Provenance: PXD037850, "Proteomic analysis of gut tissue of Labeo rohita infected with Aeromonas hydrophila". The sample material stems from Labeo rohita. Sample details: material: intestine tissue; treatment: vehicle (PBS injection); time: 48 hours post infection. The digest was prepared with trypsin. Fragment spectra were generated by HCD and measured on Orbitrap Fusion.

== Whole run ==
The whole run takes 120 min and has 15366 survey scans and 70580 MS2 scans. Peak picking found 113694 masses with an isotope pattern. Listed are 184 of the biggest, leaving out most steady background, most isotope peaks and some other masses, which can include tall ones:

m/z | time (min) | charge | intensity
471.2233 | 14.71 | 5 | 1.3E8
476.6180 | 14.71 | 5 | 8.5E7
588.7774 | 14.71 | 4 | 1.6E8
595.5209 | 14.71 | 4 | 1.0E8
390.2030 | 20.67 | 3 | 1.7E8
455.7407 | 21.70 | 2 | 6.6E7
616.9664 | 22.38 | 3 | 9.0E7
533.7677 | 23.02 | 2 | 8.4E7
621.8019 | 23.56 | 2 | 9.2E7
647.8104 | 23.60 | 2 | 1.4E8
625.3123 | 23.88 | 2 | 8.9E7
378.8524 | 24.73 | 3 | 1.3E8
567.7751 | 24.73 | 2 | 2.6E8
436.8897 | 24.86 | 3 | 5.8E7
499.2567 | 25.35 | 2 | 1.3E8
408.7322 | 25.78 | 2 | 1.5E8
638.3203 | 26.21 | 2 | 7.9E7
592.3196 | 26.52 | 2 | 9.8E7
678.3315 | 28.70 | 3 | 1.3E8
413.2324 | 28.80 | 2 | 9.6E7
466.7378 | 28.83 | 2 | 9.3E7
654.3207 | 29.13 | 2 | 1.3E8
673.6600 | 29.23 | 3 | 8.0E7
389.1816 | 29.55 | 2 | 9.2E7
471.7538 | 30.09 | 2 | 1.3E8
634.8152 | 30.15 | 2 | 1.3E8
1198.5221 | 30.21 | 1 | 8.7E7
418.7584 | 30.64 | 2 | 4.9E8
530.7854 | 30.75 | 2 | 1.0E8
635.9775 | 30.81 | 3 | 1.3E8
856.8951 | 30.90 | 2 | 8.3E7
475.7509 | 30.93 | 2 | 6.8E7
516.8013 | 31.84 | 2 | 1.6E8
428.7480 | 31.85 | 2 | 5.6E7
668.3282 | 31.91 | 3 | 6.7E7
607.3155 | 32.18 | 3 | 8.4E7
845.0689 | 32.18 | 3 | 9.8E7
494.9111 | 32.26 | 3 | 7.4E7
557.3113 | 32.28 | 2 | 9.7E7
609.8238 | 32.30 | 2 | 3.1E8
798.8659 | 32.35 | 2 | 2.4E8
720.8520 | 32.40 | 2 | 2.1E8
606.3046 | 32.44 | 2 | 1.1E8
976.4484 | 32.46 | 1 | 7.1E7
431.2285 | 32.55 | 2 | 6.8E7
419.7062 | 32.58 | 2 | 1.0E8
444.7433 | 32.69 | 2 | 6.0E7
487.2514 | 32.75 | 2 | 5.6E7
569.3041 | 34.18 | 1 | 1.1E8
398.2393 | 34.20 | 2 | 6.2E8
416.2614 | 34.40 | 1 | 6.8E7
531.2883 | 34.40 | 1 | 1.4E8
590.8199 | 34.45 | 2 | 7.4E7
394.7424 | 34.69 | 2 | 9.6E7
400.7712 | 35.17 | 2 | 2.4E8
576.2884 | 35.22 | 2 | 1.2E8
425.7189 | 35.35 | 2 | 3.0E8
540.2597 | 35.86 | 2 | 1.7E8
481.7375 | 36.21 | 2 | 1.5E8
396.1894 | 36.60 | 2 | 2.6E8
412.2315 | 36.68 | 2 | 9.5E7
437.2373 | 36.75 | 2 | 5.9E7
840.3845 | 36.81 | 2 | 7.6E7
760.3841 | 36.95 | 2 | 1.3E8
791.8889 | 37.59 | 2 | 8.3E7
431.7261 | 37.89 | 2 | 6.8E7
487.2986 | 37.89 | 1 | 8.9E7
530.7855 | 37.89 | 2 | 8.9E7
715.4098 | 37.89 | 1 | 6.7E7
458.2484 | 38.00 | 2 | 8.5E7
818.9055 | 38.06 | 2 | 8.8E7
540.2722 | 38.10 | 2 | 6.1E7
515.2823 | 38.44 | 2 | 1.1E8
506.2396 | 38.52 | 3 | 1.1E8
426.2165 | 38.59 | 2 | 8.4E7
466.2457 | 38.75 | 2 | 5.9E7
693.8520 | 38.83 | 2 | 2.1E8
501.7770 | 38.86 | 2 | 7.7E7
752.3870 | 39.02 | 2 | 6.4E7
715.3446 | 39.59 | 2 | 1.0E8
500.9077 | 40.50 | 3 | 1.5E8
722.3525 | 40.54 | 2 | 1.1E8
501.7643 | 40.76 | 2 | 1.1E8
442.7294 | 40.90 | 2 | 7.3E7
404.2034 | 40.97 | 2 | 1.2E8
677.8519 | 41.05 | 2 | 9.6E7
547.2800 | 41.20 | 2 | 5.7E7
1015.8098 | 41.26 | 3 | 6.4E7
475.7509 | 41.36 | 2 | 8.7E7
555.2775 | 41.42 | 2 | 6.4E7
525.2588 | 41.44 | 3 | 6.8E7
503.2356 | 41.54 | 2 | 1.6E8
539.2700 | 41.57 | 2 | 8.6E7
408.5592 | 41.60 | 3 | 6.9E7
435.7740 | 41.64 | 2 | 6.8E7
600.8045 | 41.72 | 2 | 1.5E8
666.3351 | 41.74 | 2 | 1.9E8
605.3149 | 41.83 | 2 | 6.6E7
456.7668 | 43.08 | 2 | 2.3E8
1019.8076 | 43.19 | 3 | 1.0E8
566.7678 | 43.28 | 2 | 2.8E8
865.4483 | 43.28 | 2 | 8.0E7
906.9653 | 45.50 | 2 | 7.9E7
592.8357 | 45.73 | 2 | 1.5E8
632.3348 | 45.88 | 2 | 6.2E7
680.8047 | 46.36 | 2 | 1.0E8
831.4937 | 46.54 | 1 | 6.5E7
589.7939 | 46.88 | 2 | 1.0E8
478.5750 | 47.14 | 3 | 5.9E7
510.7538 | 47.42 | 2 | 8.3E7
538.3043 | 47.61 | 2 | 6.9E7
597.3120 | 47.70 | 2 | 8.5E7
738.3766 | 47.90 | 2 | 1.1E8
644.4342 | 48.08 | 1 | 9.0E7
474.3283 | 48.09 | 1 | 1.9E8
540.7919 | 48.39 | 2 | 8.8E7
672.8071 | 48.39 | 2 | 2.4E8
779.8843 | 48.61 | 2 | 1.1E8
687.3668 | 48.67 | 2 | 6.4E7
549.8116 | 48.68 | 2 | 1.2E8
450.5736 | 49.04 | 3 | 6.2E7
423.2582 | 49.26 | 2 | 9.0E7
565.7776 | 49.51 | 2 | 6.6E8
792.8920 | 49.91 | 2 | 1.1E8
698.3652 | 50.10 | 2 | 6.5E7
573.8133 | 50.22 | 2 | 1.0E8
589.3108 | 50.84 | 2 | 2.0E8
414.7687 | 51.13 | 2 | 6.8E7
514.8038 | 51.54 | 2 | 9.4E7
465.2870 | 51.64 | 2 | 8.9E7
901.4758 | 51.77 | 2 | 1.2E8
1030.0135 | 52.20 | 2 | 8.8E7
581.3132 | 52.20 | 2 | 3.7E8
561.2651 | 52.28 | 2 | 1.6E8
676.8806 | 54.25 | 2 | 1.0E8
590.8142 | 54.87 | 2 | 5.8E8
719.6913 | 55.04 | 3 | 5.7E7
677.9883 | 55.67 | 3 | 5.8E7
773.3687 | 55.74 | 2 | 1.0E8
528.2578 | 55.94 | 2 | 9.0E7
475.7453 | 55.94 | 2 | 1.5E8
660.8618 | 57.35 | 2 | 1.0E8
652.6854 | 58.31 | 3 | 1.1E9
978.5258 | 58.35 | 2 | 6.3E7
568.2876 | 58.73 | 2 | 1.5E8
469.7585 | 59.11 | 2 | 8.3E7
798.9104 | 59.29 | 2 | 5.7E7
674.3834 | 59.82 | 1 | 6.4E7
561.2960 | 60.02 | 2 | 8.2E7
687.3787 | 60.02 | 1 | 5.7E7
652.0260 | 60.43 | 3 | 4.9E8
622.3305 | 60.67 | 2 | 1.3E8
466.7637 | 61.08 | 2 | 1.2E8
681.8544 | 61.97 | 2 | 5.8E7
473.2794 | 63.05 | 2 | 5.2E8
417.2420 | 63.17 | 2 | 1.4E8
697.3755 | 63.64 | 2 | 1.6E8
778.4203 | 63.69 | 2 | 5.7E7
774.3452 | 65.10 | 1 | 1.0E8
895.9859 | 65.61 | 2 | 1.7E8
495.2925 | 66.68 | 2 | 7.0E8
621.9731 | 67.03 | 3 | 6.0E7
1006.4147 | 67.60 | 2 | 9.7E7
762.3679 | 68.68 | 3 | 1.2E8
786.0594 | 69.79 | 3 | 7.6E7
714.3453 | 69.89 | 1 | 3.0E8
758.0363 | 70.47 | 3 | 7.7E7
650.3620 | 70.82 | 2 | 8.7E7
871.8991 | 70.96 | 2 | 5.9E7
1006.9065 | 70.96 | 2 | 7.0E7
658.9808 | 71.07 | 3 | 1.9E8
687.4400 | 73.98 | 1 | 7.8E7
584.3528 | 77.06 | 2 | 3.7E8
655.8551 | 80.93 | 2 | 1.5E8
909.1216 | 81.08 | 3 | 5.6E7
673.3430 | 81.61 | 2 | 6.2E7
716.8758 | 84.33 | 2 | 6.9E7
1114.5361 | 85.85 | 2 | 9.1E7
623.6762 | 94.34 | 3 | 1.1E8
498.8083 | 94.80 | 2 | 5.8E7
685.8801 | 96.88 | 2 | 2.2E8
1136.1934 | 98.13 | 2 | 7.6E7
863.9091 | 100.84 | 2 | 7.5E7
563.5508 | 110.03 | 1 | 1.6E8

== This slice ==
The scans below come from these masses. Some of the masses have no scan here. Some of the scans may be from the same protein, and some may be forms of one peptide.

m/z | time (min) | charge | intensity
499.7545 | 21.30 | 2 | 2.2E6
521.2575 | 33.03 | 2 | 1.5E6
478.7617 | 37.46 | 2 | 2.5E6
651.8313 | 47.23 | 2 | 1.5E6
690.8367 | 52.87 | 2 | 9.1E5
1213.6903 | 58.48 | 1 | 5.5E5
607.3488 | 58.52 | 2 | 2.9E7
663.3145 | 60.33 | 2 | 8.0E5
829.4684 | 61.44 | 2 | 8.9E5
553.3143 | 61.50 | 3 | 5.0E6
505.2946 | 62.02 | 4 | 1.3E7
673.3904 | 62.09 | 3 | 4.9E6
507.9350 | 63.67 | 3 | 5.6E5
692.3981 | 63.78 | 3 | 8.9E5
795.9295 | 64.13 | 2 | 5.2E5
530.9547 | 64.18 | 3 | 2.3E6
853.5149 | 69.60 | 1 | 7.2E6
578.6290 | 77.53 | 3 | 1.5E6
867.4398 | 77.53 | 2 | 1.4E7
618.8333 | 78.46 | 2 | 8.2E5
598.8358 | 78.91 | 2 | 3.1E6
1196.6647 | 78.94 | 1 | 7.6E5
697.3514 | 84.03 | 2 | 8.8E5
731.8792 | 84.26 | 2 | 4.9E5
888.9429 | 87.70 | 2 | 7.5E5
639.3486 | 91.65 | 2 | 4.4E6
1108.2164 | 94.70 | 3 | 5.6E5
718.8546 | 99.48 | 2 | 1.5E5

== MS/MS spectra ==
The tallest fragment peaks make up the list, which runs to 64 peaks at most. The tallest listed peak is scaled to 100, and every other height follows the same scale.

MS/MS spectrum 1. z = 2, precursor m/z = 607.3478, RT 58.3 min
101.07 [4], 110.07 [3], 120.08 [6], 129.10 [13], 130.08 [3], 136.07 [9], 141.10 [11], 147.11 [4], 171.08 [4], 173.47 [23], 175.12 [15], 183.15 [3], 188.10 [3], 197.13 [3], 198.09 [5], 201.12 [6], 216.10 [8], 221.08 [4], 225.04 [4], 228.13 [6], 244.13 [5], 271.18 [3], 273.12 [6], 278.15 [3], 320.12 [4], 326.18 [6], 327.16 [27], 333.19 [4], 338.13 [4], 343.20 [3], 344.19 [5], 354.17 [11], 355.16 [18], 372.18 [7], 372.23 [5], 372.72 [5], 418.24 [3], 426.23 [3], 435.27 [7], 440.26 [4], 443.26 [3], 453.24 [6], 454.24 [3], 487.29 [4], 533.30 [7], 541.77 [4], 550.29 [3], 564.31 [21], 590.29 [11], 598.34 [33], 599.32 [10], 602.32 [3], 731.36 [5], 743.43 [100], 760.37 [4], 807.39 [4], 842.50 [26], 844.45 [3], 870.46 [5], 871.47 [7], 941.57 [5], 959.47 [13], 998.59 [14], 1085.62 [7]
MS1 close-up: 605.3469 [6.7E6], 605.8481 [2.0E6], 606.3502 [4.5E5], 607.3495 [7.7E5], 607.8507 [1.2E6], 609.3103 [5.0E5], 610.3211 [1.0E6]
Sequence: QSGVVPLSIGTR - almost certain
Source protein: Collagen alpha-3(VI) chain-like protein (ROHU_018803, A0A498NB91)
Peak assignments: {"a(1)": 101.07, "y(1)": 175.12, "a(2)": 188.10, "VP internal": 197.13, "b(2)-H2O": 198.09, "LS internal": 201.12, "b(2)": 216.10, "SGV internal": 244.13, "b(3)": 273.12, "y(3)": 333.19, "SGVV internal": 343.20, "a(4)": 344.19, "b(4)-H2O": 354.17, "b(4)-NH3": 355.16, "b(4)": 372.18, "y(7)(2+)": 372.23, "b(5)-H2O": 453.24, "y(5)": 533.30, "b(6)-H2O": 550.29, "precursor-H2O(2+)": 598.34, "y(7)": 743.43, "y(8)": 842.50, "y(9)": 941.57, "y(10)": 998.59, "y(11)": 1085.62}

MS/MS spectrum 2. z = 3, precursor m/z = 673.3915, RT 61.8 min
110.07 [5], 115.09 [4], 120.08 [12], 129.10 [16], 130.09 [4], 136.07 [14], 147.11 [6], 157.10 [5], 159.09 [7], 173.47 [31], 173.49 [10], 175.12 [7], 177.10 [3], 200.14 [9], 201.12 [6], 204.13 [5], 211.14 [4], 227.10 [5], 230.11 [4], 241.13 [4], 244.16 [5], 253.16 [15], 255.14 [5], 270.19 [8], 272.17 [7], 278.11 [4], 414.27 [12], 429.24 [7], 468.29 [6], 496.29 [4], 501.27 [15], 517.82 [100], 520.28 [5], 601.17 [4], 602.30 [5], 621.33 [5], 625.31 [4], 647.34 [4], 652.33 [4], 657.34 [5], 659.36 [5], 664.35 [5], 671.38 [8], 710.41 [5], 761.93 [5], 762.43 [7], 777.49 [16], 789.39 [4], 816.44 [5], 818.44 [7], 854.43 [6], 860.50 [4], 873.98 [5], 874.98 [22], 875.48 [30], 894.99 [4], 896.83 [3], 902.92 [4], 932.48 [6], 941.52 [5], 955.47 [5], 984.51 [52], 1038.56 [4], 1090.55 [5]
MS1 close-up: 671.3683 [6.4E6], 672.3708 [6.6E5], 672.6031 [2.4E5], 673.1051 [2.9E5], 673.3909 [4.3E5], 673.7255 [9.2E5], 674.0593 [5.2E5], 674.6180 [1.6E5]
Sequence: LRPEYPIDTRPVIPVPR - almost certain
Source protein: Collagen alpha-3(VI) chain-like protein (ROHU_018803, A0A498NB91)
Peak assignments: {"Imm-Y": 136.07, "y(1)": 175.12, "PI internal": 211.14, "PE internal": 227.10, "b(2)-NH3": 253.16, "y(2)-NH3": 255.14, "b(2)": 270.19, "y(2)": 272.17, "y(4)": 468.29, "b(4)": 496.29, "y(9)(2+)": 517.82, "b(10)(2+)": 621.33, "y(13)(2+)": 761.93, "y(13)(2+) iso1": 762.43, "y(7)": 777.49, "b(15)(2+)": 873.98, "y(15)(2+)": 874.98, "y(15)(2+) iso1": 875.48, "b(8)": 984.51}

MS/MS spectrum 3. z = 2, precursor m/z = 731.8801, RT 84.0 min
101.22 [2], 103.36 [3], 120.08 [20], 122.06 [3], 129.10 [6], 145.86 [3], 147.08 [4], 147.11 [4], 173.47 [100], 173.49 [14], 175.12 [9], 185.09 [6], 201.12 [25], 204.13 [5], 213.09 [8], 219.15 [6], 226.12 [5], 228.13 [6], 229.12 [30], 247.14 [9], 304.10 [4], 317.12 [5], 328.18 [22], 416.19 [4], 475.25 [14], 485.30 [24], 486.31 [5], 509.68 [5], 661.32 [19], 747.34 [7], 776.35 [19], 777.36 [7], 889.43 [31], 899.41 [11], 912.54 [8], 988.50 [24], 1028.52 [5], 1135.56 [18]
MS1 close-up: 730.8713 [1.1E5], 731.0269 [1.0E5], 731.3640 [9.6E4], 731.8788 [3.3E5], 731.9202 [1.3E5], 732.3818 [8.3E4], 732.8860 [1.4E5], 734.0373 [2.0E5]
Sequence: DIVFVIDGSEGVGR - almost certain
Source protein: Collagen alpha-3(VI) chain-like protein (ROHU_018803, A0A498NB91)
Peak assignments: {"Imm-F": 120.08, "y(1)": 175.12, "a(2)": 201.12, "VF-CO internal": 219.15, "b(2)": 229.12, "VF internal": 247.14, "b(3)": 328.18, "b(4)": 475.25, "y(7)": 661.32, "y(8)": 776.35, "y(9)": 889.43, "y(10)": 988.50, "y(11)": 1135.56}

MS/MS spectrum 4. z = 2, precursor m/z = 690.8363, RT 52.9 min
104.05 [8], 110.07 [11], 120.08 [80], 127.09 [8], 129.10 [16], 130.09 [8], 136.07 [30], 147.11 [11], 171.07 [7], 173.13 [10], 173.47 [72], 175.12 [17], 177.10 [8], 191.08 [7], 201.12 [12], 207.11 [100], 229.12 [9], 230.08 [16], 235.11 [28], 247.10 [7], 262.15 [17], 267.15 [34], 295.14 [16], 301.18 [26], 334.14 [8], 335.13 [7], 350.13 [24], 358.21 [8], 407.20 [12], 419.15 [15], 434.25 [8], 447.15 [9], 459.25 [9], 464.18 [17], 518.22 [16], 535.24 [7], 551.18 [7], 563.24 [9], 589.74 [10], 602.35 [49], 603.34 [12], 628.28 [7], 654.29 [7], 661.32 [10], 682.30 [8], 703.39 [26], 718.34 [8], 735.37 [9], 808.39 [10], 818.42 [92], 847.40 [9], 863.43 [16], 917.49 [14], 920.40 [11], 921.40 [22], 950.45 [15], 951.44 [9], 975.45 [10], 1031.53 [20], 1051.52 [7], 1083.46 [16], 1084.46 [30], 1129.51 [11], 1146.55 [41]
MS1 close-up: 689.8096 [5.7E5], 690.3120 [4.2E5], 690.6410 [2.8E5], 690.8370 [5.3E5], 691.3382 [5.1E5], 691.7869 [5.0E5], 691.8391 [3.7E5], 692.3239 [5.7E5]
Sequence: SFDNVDTPASSLK - almost certain
Source protein: Collagen alpha-3(VI) chain-like protein (ROHU_018803, A0A498NB91)
Peak assignments: {"Imm-F": 120.08, "y(1)-H2O": 129.10, "y(1)-NH3": 130.09, "y(1)": 147.11, "SL-CO internal": 173.13, "SL internal": 201.12, "a(2)": 207.11, "DN internal": 230.08, "b(2)": 235.11, "b(3)": 350.13, "y(4)": 434.25, "b(4)-NH3": 447.15, "b(4)": 464.18, "a(5)": 535.24, "b(5)": 563.24, "y(6)": 602.35, "y(7)": 703.39, "y(8)": 818.42, "y(9)": 917.49, "y(10)": 1031.53, "y(11)-NH3": 1129.51, "y(11)": 1146.55}

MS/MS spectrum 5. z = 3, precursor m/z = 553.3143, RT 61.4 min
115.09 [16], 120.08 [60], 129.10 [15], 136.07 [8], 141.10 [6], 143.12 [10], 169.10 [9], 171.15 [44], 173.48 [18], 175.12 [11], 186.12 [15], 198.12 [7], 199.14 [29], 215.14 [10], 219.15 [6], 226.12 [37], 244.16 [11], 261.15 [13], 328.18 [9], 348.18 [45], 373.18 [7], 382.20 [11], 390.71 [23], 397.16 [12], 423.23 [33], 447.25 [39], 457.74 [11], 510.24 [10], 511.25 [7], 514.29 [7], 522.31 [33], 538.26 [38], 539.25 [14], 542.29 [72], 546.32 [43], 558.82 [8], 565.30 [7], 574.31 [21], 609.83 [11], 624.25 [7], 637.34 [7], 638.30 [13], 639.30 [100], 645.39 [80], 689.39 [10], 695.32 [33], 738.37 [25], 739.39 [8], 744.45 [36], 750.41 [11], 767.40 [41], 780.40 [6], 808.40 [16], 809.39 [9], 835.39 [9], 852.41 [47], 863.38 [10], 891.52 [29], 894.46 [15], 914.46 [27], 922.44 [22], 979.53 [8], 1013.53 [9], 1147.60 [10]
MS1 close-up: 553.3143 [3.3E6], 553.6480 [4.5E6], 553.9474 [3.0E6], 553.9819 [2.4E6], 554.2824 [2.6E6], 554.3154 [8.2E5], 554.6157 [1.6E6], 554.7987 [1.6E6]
Sequence: KQEGVPQFVVVVSGGK - almost certain
Source protein: Collagen alpha-3(VI) chain-like protein (ROHU_018803, A0A498NB91)
Peak assignments: {"b(2)-H2O(2+)": 120.08, "y(1)-H2O": 129.10, "y(2)-H2O": 186.12, "y(3)": 261.15, "y(4)": 348.18, "PQF internal": 373.18, "y(5)": 447.25, "b(8)(2+)": 457.74, "a(5)": 514.29, "b(5)": 542.29, "y(6)": 546.32, "y(11)(2+)": 558.82, "y(7)": 645.39, "y(8)": 744.45, "b(7)": 767.40, "y(9)": 891.52, "b(8)": 914.46, "b(9)": 1013.53}
Probable co-eluting peptide: VC(+57.02)HLQGINVTDFTR (3+), giving y(1) 175.12, b(3) 397.16, y(3) 423.23, b(4) 510.24, y(4) 538.26, b(5) 638.30, y(5) 639.30, b(6) 695.32, y(6) 738.37, b(7) 808.40, y(7) 852.41, b(8) 922.44

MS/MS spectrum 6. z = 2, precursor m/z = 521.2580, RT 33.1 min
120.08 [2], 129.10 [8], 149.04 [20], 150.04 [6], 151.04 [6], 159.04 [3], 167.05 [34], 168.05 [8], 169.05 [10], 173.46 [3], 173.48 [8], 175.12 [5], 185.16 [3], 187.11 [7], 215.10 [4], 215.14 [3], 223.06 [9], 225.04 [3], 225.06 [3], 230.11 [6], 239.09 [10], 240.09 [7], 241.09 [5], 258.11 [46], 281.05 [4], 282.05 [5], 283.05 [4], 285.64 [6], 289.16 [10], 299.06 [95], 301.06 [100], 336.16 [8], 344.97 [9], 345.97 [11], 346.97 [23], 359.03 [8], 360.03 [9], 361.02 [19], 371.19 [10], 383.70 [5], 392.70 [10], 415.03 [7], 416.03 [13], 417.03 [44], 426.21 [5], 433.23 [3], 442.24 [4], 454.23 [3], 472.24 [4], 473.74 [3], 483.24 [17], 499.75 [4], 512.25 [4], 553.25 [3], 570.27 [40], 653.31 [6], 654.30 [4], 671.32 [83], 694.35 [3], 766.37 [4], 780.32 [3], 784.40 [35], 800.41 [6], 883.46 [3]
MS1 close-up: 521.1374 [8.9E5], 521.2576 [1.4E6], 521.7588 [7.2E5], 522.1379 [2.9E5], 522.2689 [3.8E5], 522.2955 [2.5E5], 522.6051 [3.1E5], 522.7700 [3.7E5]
Sequence: (+43.01)-DVLTSGHGGR - more likely than not
Source protein: Collagen alpha-3(VI) chain-like protein (ROHU_018803, A0A498NB91), if the peptide is right
Peak assignments: {"b(1)": 159.04, "y(1)": 175.12, "a(2)": 230.11, "b(2)-H2O": 240.09, "b(2)": 258.11, "y(6)(2+)": 285.64, "y(3)": 289.16, "y(7)(2+)": 336.16, "b(3)": 371.19, "y(8)-H2O(2+)": 383.70, "y(8)(2+)": 392.70, "y(4)": 426.21, "y(9)-H2O(2+)": 433.23, "y(9)(2+)": 442.24, "b(4)-H2O": 454.23, "b(4)": 472.24, "y(5)": 483.24, "precursor-H2O(2+)": 512.25, "y(6)-NH3": 553.25, "y(6)": 570.27, "y(7)-H2O": 653.31, "y(7)-NH3": 654.30, "y(7)": 671.32, "y(8)": 784.40}

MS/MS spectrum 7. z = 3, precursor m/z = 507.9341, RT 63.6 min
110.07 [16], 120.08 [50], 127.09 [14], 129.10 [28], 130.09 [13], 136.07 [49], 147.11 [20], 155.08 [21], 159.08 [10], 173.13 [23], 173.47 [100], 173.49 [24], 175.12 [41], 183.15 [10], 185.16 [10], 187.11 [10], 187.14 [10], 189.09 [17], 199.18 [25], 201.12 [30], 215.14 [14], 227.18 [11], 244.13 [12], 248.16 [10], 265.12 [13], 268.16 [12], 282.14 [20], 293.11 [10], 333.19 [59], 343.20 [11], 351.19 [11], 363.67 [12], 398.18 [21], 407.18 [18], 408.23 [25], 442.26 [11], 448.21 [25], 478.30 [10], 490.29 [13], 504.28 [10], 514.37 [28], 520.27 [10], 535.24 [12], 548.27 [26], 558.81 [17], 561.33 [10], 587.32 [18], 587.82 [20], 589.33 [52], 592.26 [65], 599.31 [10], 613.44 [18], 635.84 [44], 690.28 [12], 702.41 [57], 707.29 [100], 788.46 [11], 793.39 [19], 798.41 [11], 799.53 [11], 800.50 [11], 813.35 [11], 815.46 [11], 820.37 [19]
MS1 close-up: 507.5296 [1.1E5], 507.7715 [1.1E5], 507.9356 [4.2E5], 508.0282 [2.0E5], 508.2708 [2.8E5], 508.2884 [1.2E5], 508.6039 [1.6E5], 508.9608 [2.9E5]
Sequence: KDVVFLLDGSDGTR - almost certain
Source protein: Collagen alpha-3(VI) chain-like protein (ROHU_018803, A0A498NB91)
Peak assignments: {"Imm-F": 120.08, "y(1)": 175.12, "b(2)": 244.13, "y(3)": 333.19, "b(3)": 343.20, "b(4)": 442.26, "y(4)": 448.21, "y(5)": 535.24, "a(5)": 561.33, "b(5)": 589.33, "y(6)": 592.26, "b(6)": 702.41, "y(7)": 707.29, "y(8)": 820.37}

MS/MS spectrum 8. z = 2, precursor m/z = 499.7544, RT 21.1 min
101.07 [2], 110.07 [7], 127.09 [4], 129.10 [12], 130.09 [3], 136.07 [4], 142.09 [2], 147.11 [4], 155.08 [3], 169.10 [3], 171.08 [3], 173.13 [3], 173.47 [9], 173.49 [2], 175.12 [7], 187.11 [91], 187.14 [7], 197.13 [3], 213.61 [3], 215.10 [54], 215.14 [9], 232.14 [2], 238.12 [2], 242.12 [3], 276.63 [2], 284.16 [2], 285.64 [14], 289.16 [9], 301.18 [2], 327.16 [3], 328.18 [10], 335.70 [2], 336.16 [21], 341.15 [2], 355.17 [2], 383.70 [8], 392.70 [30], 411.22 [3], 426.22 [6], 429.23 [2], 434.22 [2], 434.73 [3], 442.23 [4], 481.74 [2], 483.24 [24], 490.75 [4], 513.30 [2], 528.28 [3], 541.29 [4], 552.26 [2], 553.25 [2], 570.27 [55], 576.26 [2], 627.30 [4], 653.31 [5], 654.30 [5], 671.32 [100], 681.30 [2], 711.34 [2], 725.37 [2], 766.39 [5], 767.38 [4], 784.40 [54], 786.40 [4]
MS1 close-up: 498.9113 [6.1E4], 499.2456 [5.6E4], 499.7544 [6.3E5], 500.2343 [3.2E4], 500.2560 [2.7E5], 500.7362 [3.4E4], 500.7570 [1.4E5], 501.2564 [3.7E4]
Sequence: DVLTSGHGGR - almost certain
Source protein: Collagen alpha-3(VI) chain-like protein (ROHU_018803, A0A498NB91)
Peak assignments: {"Imm-H": 110.07, "y(1)": 175.12, "a(2)": 187.11, "LT-CO internal": 187.14, "LT-H2O internal": 197.13, "b(2)": 215.10, "LT internal": 215.14, "y(2)": 232.14, "y(5)(2+)": 242.12, "y(6)-H2O(2+)": 276.63, "y(6)(2+)": 285.64, "y(3)": 289.16, "y(7)-H2O(2+)": 327.16, "b(3)": 328.18, "y(7)(2+)": 336.16, "y(8)-H2O(2+)": 383.70, "y(8)(2+)": 392.70, "b(4)-H2O": 411.22, "y(4)": 426.22, "b(4)": 429.23, "y(5)": 483.24, "precursor-H2O(2+)": 490.75, "y(6)-H2O": 552.26, "y(6)": 570.27, "y(7)-H2O": 653.31, "y(7)-NH3": 654.30, "y(7)": 671.32, "y(8)-H2O": 766.39, "y(8)-NH3": 767.38, "y(8)": 784.40}

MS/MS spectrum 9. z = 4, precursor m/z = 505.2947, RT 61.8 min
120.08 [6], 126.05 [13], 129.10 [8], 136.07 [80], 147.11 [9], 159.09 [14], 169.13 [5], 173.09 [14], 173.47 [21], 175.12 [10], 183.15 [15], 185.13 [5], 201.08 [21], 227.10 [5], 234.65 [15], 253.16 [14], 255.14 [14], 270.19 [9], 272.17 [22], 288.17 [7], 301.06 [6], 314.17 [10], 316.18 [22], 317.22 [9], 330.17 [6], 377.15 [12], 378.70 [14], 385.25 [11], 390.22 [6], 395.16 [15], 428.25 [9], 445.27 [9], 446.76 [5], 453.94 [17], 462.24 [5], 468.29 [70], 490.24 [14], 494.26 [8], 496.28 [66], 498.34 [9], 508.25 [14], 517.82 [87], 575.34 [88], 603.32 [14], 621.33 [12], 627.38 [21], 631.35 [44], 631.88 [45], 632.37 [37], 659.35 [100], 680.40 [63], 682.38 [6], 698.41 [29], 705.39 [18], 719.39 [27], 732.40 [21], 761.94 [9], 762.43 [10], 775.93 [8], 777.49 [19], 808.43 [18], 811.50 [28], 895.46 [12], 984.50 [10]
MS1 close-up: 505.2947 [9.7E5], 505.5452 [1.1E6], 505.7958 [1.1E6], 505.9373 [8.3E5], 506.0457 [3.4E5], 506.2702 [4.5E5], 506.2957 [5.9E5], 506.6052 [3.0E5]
Same neutral mass as scan 2, in a different charge state and at about the same time. Recurring here: scan 2's b(8), b(10)(2+), y(1), y(2), y(4), y(7), y(9)(2+) and y(13)(2+).
Sequence: LRPEYPIDTRPVIPVPR - almost certain
Source protein: Collagen alpha-3(VI) chain-like protein (ROHU_018803, A0A498NB91)
Peak assignments: {"Imm-Y": 136.07, "y(1)": 175.12, "PE internal": 227.10, "y(4)(2+)": 234.65, "b(2)-NH3": 253.16, "y(2)-NH3": 255.14, "b(2)": 270.19, "y(2)": 272.17, "b(5)(2+)": 330.17, "b(6)(2+)": 378.70, "y(12)(3+)": 453.94, "y(4)": 468.29, "b(4)": 496.28, "y(9)(2+)": 517.82, "y(10)(2+)": 575.34, "b(10)(2+)": 621.33, "y(11)(2+)": 631.88, "b(5)": 659.35, "y(12)(2+)": 680.40, "b(12)(2+)": 719.39, "y(13)(2+)": 761.94, "b(13)(2+)": 775.93, "y(7)": 777.49, "b(8)": 984.50}
Probable co-eluting peptide: EQHIIYTWQGLK (3+), giving y(1) 147.11, y(3) 317.22, b(3) 395.16, y(4) 445.27, b(4) 508.25, y(5) 631.35, y(6) 732.40, y(7) 895.46

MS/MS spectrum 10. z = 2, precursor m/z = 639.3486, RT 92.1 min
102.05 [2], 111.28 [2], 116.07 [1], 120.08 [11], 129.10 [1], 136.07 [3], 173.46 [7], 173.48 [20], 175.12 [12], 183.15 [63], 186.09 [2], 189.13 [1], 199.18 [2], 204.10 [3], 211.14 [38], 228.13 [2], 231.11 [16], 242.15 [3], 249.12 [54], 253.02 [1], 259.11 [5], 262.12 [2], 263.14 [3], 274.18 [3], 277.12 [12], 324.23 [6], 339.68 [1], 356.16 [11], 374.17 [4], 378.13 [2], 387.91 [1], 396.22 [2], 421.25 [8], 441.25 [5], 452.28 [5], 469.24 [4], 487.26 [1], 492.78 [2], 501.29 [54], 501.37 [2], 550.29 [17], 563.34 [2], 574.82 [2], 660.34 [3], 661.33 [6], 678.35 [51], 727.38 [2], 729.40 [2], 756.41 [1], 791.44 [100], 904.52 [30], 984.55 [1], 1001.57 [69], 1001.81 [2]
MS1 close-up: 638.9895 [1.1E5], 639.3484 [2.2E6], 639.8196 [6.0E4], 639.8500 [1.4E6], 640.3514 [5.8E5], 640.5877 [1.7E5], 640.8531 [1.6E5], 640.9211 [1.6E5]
Sequence: EFPIIQEFVR - almost certain
Source protein: Collagen alpha-3(VI) chain-like protein (ROHU_018803, A0A498NB91)
Peak assignments: {"a(1)": 102.05, "Imm-F": 120.08, "y(1)": 175.12, "PI-CO internal": 183.15, "PI internal": 211.14, "IQ internal": 242.15, "a(2)": 249.12, "b(2)-H2O": 259.11, "y(2)": 274.18, "b(2)": 277.12, "PII internal": 324.23, "y(5)(2+)": 339.68, "b(3)-H2O": 356.16, "b(3)": 374.17, "y(6)(2+)": 396.22, "y(3)": 421.25, "PIIQ internal": 452.28, "b(4)-H2O": 469.24, "b(4)": 487.26, "y(8)-NH3(2+)": 492.78, "y(8)(2+)": 501.29, "y(4)": 550.29, "y(9)(2+)": 574.82, "y(5)-H2O": 660.34, "y(5)-NH3": 661.33, "y(5)": 678.35, "y(6)": 791.44, "y(7)": 904.52, "y(8)-NH3": 984.55, "y(8)": 1001.57}

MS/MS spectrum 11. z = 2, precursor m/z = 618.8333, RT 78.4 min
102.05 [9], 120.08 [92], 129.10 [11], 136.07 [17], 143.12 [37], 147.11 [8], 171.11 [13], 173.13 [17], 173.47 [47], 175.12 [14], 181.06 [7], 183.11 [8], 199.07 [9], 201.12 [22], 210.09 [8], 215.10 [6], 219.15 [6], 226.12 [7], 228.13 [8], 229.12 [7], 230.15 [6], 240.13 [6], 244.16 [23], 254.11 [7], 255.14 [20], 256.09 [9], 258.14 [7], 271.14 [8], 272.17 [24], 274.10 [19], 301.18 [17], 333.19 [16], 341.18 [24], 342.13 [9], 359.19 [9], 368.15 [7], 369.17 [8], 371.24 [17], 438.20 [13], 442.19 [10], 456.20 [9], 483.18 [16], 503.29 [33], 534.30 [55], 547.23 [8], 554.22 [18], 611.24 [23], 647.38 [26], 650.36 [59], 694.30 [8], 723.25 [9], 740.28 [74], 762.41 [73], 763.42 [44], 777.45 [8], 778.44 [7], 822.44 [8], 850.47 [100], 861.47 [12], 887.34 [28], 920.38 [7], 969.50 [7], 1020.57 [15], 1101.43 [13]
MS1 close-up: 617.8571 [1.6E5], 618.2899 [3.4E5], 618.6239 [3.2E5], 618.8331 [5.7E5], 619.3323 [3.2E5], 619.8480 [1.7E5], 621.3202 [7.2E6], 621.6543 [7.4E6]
Sequence: ESGISIFGIGTR - almost certain
Source protein: Collagen alpha-3(VI) chain-like protein (ROHU_018803, A0A498NB91)
Peak assignments: {"a(1)": 102.05, "Imm-F": 120.08, "y(1)": 175.12, "b(2)-H2O": 199.07, "GIG internal": 228.13, "SGI-H2O internal": 240.13, "b(3)-H2O": 256.09, "SGI internal": 258.14, "b(3)": 274.10, "y(3)": 333.19, "b(4)-H2O": 369.17, "b(5)-H2O": 456.20, "y(5)": 503.29, "y(6)": 650.36, "y(8)": 850.47, "y(10)": 1020.57}

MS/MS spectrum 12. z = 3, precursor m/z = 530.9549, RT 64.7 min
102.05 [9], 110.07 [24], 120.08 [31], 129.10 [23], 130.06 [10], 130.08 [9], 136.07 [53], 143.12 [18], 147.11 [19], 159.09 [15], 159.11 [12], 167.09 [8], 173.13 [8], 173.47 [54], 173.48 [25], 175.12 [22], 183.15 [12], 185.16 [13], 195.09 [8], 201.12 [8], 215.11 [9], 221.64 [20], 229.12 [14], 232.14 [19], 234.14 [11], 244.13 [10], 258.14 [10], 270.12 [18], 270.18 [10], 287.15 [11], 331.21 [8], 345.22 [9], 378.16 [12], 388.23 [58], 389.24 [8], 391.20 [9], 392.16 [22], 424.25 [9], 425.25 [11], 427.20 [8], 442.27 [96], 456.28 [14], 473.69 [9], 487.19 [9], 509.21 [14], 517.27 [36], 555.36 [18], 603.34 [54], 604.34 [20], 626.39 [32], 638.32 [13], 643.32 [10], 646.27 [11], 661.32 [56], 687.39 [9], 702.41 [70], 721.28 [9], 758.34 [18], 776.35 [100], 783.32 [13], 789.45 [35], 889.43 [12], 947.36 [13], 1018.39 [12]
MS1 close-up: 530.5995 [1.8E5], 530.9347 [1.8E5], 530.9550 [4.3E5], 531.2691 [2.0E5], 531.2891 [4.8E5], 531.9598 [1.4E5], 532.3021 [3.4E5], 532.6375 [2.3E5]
Relative to scan 3, this peptide measures about 128.10 Da heavier. Recurring here: scan 3's y(1), y(7), y(8) and y(9). Moved by the same mass: scan 3's b(3) to 456.28 (b(4) here), b(4) to 603.34 (b(5) here).
Sequence: KDIVFVIDGSEGVGR - almost certain
Source protein: Collagen alpha-3(VI) chain-like protein (ROHU_018803, A0A498NB91)
Peak assignments: {"Imm-E": 102.05, "Imm-F": 120.08, "y(1)": 175.12, "y(2)-NH3": 215.11, "y(2)": 232.14, "b(2)": 244.13, "y(3)": 331.21, "y(4)": 388.23, "b(4)": 456.28, "y(5)": 517.27, "b(5)": 603.34, "y(7)": 661.32, "b(6)": 702.41, "y(8)-H2O": 758.34, "y(8)": 776.35, "y(9)": 889.43}
Probable co-eluting peptide: QWYEGHYAIPLGR (3+), giving y(3) 345.22, y(4) 442.27, y(5) 555.36, y(6) 626.39, y(7) 789.45

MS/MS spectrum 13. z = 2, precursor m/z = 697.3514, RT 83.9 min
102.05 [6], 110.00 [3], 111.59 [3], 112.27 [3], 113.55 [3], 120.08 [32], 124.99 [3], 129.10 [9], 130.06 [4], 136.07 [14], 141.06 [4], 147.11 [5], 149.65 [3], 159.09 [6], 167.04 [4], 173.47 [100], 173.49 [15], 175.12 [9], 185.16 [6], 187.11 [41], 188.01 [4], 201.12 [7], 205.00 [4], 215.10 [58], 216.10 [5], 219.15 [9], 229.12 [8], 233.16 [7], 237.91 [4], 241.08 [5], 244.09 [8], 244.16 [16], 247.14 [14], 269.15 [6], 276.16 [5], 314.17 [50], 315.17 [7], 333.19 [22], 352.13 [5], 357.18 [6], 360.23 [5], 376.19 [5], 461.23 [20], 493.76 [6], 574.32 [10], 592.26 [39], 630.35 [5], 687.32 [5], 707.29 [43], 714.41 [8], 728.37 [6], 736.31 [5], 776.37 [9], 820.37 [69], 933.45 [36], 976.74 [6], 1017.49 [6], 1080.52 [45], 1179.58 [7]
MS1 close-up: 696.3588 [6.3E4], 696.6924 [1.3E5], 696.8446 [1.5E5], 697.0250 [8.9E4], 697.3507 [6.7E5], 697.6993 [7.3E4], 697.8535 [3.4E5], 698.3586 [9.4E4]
Compared with scan 7, this peptide measures about 128.09 Da lighter. Recurring here: that scan's y(1), y(3), y(6), y(7) and y(8). Moved by the same mass: that scan's b(3) to 215.10 (b(2) here), b(4) to 314.17 (b(3) here), b(5) to 461.23 (b(4) here), b(6) to 574.32 (b(5) here).
Sequence: DVVFLLDGSDGTR - almost certain
Source protein: Collagen alpha-3(VI) chain-like protein (ROHU_018803, A0A498NB91)
Peak assignments: {"Imm-F": 120.08, "y(1)": 175.12, "a(2)": 187.11, "LD-CO internal": 201.12, "b(2)": 215.10, "VF-CO internal": 219.15, "LD internal": 229.12, "VF internal": 247.14, "y(2)": 276.16, "b(3)": 314.17, "y(3)": 333.19, "VFL internal": 360.23, "b(4)": 461.23, "b(5)": 574.32, "y(6)": 592.26, "y(7)": 707.29, "y(8)": 820.37, "y(9)": 933.45, "y(10)": 1080.52, "y(11)": 1179.58}

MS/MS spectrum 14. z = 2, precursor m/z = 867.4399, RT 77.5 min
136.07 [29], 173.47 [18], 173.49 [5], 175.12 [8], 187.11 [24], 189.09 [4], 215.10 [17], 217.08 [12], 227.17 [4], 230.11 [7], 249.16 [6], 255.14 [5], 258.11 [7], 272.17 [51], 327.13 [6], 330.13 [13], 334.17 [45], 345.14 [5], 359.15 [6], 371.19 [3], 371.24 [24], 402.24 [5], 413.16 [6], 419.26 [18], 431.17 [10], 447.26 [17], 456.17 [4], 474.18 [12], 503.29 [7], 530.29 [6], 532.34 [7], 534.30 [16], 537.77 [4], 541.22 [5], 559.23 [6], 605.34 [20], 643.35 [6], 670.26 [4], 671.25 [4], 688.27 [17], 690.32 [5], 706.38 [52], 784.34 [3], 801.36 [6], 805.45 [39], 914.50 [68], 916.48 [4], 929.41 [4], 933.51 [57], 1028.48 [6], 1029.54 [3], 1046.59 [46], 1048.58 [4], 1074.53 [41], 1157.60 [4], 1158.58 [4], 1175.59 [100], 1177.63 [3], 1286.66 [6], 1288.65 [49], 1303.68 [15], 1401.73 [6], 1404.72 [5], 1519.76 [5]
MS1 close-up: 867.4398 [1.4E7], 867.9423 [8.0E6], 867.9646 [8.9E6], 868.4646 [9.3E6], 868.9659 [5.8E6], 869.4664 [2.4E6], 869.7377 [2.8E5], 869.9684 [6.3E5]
Sequence: DVDTQELQVTAYVPR - almost certain
Source protein: Collagen alpha-3(VI) chain-like protein (ROHU_018803, A0A498NB91)
Peak assignments: {"Imm-Y": 136.07, "y(1)": 175.12, "a(2)": 187.11, "DT-CO internal": 189.09, "b(2)": 215.10, "DT internal": 217.08, "TQ internal": 230.11, "y(2)-NH3": 255.14, "QE internal": 258.11, "y(2)": 272.17, "DTQ-H2O internal": 327.13, "b(3)": 330.13, "DTQ internal": 345.14, "TQE internal": 359.15, "QEL internal": 371.19, "y(3)": 371.24, "b(4)-H2O": 413.16, "b(4)": 431.17, "DTQE internal": 474.18, "y(4)": 534.30, "b(5)-H2O": 541.22, "b(5)": 559.23, "y(5)": 605.34, "b(6)-H2O": 670.26, "b(6)-NH3": 671.25, "b(6)": 688.27, "y(6)": 706.38, "b(7)": 801.36, "y(7)": 805.45, "y(8)-NH3": 916.48, "b(8)": 929.41, "y(8)": 933.51, "b(9)": 1028.48, "y(9)": 1046.59, "y(11)-NH3": 1286.66, "y(11)": 1303.68, "y(12)": 1404.72, "y(13)": 1519.76}
Probable co-eluting peptide: LGYILTC(+57.02)PSNLGTGLR (2+), giving b(3) 334.17, b(4) 447.26, y(5) 503.29, y(9) 914.50, y(10) 1074.53, y(12) 1288.65

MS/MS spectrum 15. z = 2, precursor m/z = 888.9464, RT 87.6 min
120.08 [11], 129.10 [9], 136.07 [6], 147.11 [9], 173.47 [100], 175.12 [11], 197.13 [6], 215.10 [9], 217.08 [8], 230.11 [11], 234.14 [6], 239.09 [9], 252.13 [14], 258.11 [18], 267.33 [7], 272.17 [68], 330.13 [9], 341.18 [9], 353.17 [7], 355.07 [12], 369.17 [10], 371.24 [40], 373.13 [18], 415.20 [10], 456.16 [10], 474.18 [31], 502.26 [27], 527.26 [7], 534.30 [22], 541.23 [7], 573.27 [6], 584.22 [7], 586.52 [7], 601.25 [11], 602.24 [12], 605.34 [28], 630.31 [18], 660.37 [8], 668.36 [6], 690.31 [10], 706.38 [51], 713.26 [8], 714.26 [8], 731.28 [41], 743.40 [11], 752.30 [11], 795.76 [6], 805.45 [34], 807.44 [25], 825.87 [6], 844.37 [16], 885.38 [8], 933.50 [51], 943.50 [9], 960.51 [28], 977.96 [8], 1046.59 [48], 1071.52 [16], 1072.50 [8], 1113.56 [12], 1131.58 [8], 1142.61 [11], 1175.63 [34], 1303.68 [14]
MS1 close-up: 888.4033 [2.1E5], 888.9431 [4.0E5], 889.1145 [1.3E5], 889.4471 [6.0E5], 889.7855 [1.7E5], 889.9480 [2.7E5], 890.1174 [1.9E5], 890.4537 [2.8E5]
Against scan 14, this peptide measures about 43.01 Da heavier. Recurring here: that scan's y(3), y(4), y(5), y(6), y(7), y(8), y(9) and y(11). Moved by the same mass: that scan's b(2) to 258.11, b(3) to 373.13, b(4) to 474.18, b(5) to 602.24, b(6) to 731.28.
Sequence: (+43.01)-DVDTQELQVTAYVPR - highly likely
Source protein: Collagen alpha-3(VI) chain-like protein (ROHU_018803, A0A498NB91)
Peak assignments: {"Imm-Y": 136.07, "y(1)": 175.12, "VP internal": 197.13, "VD internal": 215.10, "DT internal": 217.08, "a(2)": 230.11, "b(2)": 258.11, "y(2)": 272.17, "y(3)": 371.24, "b(3)": 373.13, "b(4)": 474.18, "y(4)": 534.30, "b(5)-H2O": 584.22, "b(5)": 602.24, "y(5)": 605.34, "y(6)": 706.38, "b(6)": 731.28, "y(7)": 805.45, "b(7)": 844.37, "y(8)": 933.50, "y(9)": 1046.59, "y(10)": 1175.63, "y(11)": 1303.68}

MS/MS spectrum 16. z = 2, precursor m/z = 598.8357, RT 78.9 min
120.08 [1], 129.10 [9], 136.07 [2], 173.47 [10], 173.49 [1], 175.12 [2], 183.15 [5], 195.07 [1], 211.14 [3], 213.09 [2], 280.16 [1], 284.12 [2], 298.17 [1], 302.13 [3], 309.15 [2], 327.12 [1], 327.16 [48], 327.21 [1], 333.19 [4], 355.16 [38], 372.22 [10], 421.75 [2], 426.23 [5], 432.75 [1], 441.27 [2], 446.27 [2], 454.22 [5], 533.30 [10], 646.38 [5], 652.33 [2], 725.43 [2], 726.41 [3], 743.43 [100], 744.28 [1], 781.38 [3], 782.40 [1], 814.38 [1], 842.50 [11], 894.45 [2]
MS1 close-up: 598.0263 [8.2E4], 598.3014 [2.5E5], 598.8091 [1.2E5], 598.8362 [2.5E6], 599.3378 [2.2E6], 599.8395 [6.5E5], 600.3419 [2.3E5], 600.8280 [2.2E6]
Relative to scan 1, the neutral mass is about 17.02 Da lighter. Recurring here: scan 1's y(1), y(3), y(5), y(7), y(7)(2+) and y(8). Moved by the same mass: that scan's b(4) to 355.16.
Sequence: (-17.03)-QSGVVPLSIGTR - almost certain
Source protein: Collagen alpha-3(VI) chain-like protein (ROHU_018803, A0A498NB91)
Peak assignments: {"y(1)": 175.12, "PL-CO internal": 183.15, "PL internal": 211.14, "PLS-H2O internal": 280.16, "PLS internal": 298.17, "a(4)": 327.16, "y(3)": 333.19, "b(4)": 355.16, "y(7)(2+)": 372.22, "y(8)(2+)": 421.75, "a(5)": 426.23, "y(4)": 446.27, "b(5)": 454.22, "y(5)": 533.30, "y(6)": 646.38, "y(7)-H2O": 725.43, "y(7)-NH3": 726.41, "y(7)": 743.43, "y(8)": 842.50}

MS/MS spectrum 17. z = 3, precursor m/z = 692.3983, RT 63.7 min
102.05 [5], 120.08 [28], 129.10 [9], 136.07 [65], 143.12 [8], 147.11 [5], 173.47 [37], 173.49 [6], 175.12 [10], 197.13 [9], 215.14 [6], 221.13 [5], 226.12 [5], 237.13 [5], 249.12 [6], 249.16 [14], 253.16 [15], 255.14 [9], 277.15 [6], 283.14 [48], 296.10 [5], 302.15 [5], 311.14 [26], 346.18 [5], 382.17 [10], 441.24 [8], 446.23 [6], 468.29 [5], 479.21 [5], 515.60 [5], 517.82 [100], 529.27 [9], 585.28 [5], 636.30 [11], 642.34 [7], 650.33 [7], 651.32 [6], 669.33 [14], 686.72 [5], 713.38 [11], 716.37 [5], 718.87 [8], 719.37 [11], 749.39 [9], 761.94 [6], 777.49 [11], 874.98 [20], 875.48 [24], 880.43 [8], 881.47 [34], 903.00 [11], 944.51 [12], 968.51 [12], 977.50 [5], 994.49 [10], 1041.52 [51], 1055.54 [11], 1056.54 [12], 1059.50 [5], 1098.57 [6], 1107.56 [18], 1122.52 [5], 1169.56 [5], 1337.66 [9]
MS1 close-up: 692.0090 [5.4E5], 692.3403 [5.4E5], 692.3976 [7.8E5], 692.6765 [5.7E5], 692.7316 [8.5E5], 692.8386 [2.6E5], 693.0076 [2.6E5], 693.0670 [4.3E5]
Sequence: (+57.02)-LRPEYPIDTRPVIPVPR - less likely or LRPE(+57.02)YPIDTRPVIPVPR - less likely
Localization is not certain.
Source protein: Collagen alpha-3(VI) chain-like protein (ROHU_018803, A0A498NB91), if the peptide is right
Peak assignments for the first candidate: {"Imm-E": 102.05, "Imm-Y": 136.07, "a(1)": 143.12, "y(1)": 175.12, "y(2)-NH3": 255.14, "b(4)(2+)": 277.15, "y(4)": 468.29, "y(9)(2+)": 517.82, "precursor-NH3(3+)": 686.72, "b(5)": 716.37, "y(13)(2+)": 761.94, "y(7)": 777.49, "y(15)(2+)": 874.98, "y(15)(2+) iso1": 875.48, "y(16)-NH3(2+)": 944.51, "b(8)": 1041.52}

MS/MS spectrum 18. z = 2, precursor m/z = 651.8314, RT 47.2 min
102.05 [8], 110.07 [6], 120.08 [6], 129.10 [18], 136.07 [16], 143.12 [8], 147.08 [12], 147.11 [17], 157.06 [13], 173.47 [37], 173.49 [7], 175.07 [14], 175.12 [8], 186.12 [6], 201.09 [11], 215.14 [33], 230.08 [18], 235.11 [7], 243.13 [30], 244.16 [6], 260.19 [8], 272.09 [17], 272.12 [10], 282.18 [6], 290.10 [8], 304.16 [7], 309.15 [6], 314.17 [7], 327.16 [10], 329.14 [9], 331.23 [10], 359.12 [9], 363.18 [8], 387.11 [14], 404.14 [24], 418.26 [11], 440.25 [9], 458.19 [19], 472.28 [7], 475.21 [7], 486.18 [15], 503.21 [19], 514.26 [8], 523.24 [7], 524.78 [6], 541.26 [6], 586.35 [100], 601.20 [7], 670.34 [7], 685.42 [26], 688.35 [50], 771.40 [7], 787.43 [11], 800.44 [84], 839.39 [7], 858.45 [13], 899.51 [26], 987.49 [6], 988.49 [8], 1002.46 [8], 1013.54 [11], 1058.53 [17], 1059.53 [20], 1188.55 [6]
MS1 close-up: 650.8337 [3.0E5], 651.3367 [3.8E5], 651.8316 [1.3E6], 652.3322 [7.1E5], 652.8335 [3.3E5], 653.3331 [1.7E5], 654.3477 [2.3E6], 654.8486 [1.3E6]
Sequence: SSDNVDVPASALK - almost certain
Source protein: Collagen alpha-3(VI) chain-like protein (ROHU_018803, A0A498NB91)
Peak assignments: {"y(1)-H2O": 129.10, "a(2)": 147.08, "y(1)": 147.11, "b(2)-H2O": 157.06, "b(2)": 175.07, "DN internal": 230.08, "y(2)": 260.19, "b(3)-H2O": 272.09, "b(3)": 290.10, "PASA internal": 327.16, "DNV internal": 329.14, "y(3)": 331.23, "b(4)-NH3": 387.11, "b(4)": 404.14, "y(4)": 418.26, "PASAL internal": 440.25, "a(5)": 475.21, "b(5)-NH3": 486.18, "b(5)": 503.21, "y(6)": 586.35, "b(6)-NH3": 601.20, "y(7)": 685.42, "y(8)": 800.44, "y(9)": 899.51}
Probable co-eluting peptide: LEAEAVPEVSEK (2+), giving b(2) 243.13, b(3) 314.17, y(3) 363.18, y(6) 688.35, y(8) 858.45, y(9) 987.49, y(10) 1058.53

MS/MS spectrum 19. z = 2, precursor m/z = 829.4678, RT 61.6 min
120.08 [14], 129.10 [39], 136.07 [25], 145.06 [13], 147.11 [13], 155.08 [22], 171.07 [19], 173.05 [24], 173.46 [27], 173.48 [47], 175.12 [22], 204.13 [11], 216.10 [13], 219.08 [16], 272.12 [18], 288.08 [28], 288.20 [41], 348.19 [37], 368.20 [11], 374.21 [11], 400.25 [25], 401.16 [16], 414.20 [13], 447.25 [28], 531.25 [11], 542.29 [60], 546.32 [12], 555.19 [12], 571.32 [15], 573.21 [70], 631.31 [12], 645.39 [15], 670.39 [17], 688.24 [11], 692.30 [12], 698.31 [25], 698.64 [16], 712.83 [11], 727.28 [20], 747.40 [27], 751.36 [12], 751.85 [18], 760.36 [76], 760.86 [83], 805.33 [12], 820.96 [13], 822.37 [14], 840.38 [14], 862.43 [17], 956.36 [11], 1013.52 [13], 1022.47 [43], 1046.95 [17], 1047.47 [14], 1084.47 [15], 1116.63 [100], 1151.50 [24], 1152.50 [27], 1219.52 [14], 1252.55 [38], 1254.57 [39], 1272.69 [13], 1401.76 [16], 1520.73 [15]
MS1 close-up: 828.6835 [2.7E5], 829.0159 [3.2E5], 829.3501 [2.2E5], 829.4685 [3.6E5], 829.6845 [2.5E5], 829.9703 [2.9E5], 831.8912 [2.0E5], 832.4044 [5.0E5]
Same neutral mass as scan 5, in a different charge state and at about the same time. Shared peaks include that scan's b(5), b(9), y(4), y(5), y(6) and y(7).
Sequence: KQEGVPQFVVVVSGGK - almost certain
Source protein: Collagen alpha-3(VI) chain-like protein (ROHU_018803, A0A498NB91)
Peak assignments: {"Imm-F": 120.08, "y(1)-H2O": 129.10, "y(1)": 147.11, "y(2)": 204.13, "y(4)": 348.19, "b(3)-H2O": 368.20, "QEGV internal": 414.20, "y(5)": 447.25, "b(5)": 542.29, "y(6)": 546.32, "PQFVV internal": 571.32, "y(7)": 645.39, "b(15)-H2O(2+)": 747.40, "precursor-NH3(2+)": 820.96, "b(9)": 1013.52, "y(11)": 1116.63, "y(14)": 1401.76}

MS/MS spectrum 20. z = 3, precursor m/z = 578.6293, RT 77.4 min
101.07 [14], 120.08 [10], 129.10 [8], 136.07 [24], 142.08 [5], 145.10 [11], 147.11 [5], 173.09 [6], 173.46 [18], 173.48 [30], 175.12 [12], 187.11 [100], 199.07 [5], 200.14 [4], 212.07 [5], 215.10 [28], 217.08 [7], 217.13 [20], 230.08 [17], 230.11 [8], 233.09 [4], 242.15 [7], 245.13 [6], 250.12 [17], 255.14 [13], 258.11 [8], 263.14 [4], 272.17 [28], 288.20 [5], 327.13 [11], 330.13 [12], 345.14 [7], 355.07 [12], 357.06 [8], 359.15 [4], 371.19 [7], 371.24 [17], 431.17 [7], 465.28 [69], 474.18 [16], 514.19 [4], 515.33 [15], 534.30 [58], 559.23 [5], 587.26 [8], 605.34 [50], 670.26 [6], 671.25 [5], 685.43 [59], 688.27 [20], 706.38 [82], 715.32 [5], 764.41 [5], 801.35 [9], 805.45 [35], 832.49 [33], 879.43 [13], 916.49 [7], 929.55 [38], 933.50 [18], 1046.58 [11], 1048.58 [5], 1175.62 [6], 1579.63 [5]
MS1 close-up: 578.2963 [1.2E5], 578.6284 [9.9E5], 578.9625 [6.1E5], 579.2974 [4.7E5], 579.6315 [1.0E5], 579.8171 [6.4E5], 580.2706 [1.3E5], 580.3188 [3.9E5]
The same neutral mass as scan 14, at another charge and at about the same time. Shared peaks include scan 14's y(2), y(3), y(4), y(5), y(6), y(7), y(8) and y(9).
Sequence: DVDTQELQVTAYVPR - almost certain
Source protein: Collagen alpha-3(VI) chain-like protein (ROHU_018803, A0A498NB91)
Peak assignments: {"Imm-Q": 101.07, "Imm-Y": 136.07, "TA-CO internal": 145.10, "TA internal": 173.09, "y(1)": 175.12, "a(2)": 187.11, "DT-H2O internal": 199.07, "b(2)": 215.10, "DT internal": 217.08, "TQ internal": 230.11, "LQ internal": 242.15, "y(2)-NH3": 255.14, "QE internal": 258.11, "YV internal": 263.14, "y(2)": 272.17, "DTQ-H2O internal": 327.13, "b(3)": 330.13, "DTQ internal": 345.14, "TQE internal": 359.15, "QEL internal": 371.19, "y(3)": 371.24, "b(4)": 431.17, "DTQE internal": 474.18, "y(4)": 534.30, "b(5)": 559.23, "y(5)": 605.34, "b(6)-H2O": 670.26, "b(6)-NH3": 671.25, "b(6)": 688.27, "y(6)": 706.38, "b(7)": 801.35, "y(7)": 805.45, "y(8)": 933.50, "y(9)": 1046.58, "y(10)": 1175.62}

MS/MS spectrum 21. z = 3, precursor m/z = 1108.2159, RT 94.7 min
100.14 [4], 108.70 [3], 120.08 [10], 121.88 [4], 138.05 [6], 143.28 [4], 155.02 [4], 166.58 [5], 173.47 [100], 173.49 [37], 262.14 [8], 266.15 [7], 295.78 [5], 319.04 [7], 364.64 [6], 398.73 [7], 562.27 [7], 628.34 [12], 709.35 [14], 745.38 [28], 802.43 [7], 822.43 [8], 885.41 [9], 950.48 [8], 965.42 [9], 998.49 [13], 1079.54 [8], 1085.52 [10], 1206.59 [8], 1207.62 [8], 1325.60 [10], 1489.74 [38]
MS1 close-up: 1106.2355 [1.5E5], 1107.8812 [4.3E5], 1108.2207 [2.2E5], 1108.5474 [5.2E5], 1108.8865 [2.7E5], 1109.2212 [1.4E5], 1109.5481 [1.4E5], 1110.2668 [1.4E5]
Sequence: ISHEPSYALSVSDFADLPSVQQQIFSNVDK picked at isotope +1 - highly likely
Source protein: Collagen alpha-3(VI) chain-like protein (ROHU_018803, A0A498NB91)
Peak assignments: {"Imm-F": 120.08, "y(2)": 262.14, "y(5)": 562.27, "y(6)": 709.35, "y(13)(2+)": 745.38, "y(7)": 822.43, "b(8)": 885.41, "y(8)": 950.48, "b(9)": 998.49, "b(10)": 1085.52, "y(10)": 1206.59, "y(13)": 1489.74}

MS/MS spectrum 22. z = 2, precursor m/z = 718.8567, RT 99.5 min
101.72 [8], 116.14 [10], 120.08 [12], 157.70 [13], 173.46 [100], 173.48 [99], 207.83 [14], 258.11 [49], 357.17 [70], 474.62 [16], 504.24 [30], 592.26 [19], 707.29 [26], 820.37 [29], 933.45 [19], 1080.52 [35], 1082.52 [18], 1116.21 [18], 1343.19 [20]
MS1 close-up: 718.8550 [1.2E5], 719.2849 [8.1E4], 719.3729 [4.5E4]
Compared with scan 13, the neutral mass is about 43.01 Da heavier. The peaks in common include that scan's y(6), y(7), y(8), y(9) and y(10). Shifted by that mass: that scan's b(2) to 258.11, b(3) to 357.17, b(4) to 504.24.
Sequence: (+43.01)-DVVFLLDGSDGTR - highly likely
Source protein: Collagen alpha-3(VI) chain-like protein (ROHU_018803, A0A498NB91)
Peak assignments: {"Imm-F": 120.08, "b(2)": 258.11, "b(3)": 357.17, "b(4)": 504.24, "y(6)": 592.26, "y(7)": 707.29, "y(8)": 820.37, "y(9)": 933.45, "y(10)": 1080.52}

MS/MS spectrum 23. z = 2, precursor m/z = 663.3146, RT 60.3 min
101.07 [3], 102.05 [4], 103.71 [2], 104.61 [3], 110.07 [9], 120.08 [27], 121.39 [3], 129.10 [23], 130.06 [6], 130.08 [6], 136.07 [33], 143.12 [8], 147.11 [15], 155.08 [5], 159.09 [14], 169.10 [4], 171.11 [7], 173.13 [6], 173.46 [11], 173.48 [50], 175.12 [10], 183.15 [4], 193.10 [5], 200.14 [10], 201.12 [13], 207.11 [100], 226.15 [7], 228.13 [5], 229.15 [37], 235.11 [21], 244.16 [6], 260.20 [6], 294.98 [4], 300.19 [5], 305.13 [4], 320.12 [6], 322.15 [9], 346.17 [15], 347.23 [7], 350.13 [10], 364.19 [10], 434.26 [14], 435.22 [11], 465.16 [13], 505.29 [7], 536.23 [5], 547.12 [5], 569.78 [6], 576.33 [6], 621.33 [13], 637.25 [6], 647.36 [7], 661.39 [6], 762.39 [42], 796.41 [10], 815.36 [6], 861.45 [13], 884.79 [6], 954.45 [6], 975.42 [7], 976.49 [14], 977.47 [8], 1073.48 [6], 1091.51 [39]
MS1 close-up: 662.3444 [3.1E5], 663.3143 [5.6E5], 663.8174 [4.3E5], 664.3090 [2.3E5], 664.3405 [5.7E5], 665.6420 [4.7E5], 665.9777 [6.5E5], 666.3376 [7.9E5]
Sequence: SFDDVDAAASSLK - almost certain
Source protein: Collagen alpha-3(VI) chain-like protein (ROHU_018803, A0A498NB91)
Peak assignments: {"Imm-F": 120.08, "y(1)-H2O": 129.10, "y(1)-NH3": 130.08, "y(1)": 147.11, "SL-CO internal": 173.13, "SL internal": 201.12, "a(2)": 207.11, "b(2)": 235.11, "y(2)": 260.20, "y(3)": 347.23, "b(3)": 350.13, "y(4)": 434.26, "b(4)": 465.16, "y(5)": 505.29, "y(6)": 576.33, "y(8)": 762.39, "y(10)": 976.49, "y(11)": 1091.51}

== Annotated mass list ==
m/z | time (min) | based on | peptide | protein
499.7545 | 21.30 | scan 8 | DVLTSGHGGR | Collagen alpha-3(VI) chain-like protein (A0A498NB91)
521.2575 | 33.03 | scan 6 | (+43.01)-DVLTSGHGGR (uncertain) | Collagen alpha-3(VI) chain-like protein (A0A498NB91), if the peptide is right
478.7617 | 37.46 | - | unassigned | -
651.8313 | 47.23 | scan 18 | SSDNVDVPASALK | Collagen alpha-3(VI) chain-like protein (A0A498NB91)
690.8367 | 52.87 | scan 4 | SFDNVDTPASSLK | Collagen alpha-3(VI) chain-like protein (A0A498NB91)
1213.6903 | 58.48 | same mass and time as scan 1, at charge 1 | QSGVVPLSIGTR | Collagen alpha-3(VI) chain-like protein (A0A498NB91)
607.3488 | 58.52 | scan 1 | QSGVVPLSIGTR | Collagen alpha-3(VI) chain-like protein (A0A498NB91)
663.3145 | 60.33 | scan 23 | SFDDVDAAASSLK | Collagen alpha-3(VI) chain-like protein (A0A498NB91)
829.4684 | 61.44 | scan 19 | KQEGVPQFVVVVSGGK | Collagen alpha-3(VI) chain-like protein (A0A498NB91)
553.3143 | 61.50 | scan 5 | KQEGVPQFVVVVSGGK | Collagen alpha-3(VI) chain-like protein (A0A498NB91)
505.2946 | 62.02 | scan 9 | LRPEYPIDTRPVIPVPR | Collagen alpha-3(VI) chain-like protein (A0A498NB91)
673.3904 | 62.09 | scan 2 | LRPEYPIDTRPVIPVPR | Collagen alpha-3(VI) chain-like protein (A0A498NB91)
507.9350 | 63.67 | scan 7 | KDVVFLLDGSDGTR | Collagen alpha-3(VI) chain-like protein (A0A498NB91)
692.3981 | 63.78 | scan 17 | (+57.02)-LRPEYPIDTRPVIPVPR (only a guess) | Collagen alpha-3(VI) chain-like protein (A0A498NB91), if the peptide is right
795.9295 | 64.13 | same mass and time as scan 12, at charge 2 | KDIVFVIDGSEGVGR | Collagen alpha-3(VI) chain-like protein (A0A498NB91)
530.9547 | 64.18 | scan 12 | KDIVFVIDGSEGVGR | Collagen alpha-3(VI) chain-like protein (A0A498NB91)
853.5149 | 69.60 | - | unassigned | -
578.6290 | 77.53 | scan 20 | DVDTQELQVTAYVPR | Collagen alpha-3(VI) chain-like protein (A0A498NB91)
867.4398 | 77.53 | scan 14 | DVDTQELQVTAYVPR | Collagen alpha-3(VI) chain-like protein (A0A498NB91)
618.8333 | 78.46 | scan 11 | ESGISIFGIGTR | Collagen alpha-3(VI) chain-like protein (A0A498NB91)
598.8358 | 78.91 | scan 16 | (-17.03)-QSGVVPLSIGTR | Collagen alpha-3(VI) chain-like protein (A0A498NB91)
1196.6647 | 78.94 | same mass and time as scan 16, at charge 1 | (-17.03)-QSGVVPLSIGTR | Collagen alpha-3(VI) chain-like protein (A0A498NB91)
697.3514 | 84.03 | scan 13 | DVVFLLDGSDGTR | Collagen alpha-3(VI) chain-like protein (A0A498NB91)
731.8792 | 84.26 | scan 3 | DIVFVIDGSEGVGR | Collagen alpha-3(VI) chain-like protein (A0A498NB91)
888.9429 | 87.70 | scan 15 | (+43.01)-DVDTQELQVTAYVPR | Collagen alpha-3(VI) chain-like protein (A0A498NB91)
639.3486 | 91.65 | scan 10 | EFPIIQEFVR | Collagen alpha-3(VI) chain-like protein (A0A498NB91)
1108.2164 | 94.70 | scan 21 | ISHEPSYALSVSDFADLPSVQQQIFSNVDK picked at isotope +1 | Collagen alpha-3(VI) chain-like protein (A0A498NB91)
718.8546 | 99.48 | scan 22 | (+43.01)-DVVFLLDGSDGTR | Collagen alpha-3(VI) chain-like protein (A0A498NB91)

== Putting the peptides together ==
- Scans 1, 2, 3, 4, 5, 7, 8, 9, 10, 11, 12, 13, 14, 15, 16, 18, 19, 20, 21, 22 and 23: 15 peptides of Collagen alpha-3(VI) chain-like protein (ROHU_018803, A0A498NB91). These scans cover residues 1738-1751, 1854-1878, 2052-2064, 2086-2115, 2452-2464, 2934-2958, 3024-3049, 3063-3089 and 3122-3138 of its 4941 residues. Scans 6 and 17 may belong here too.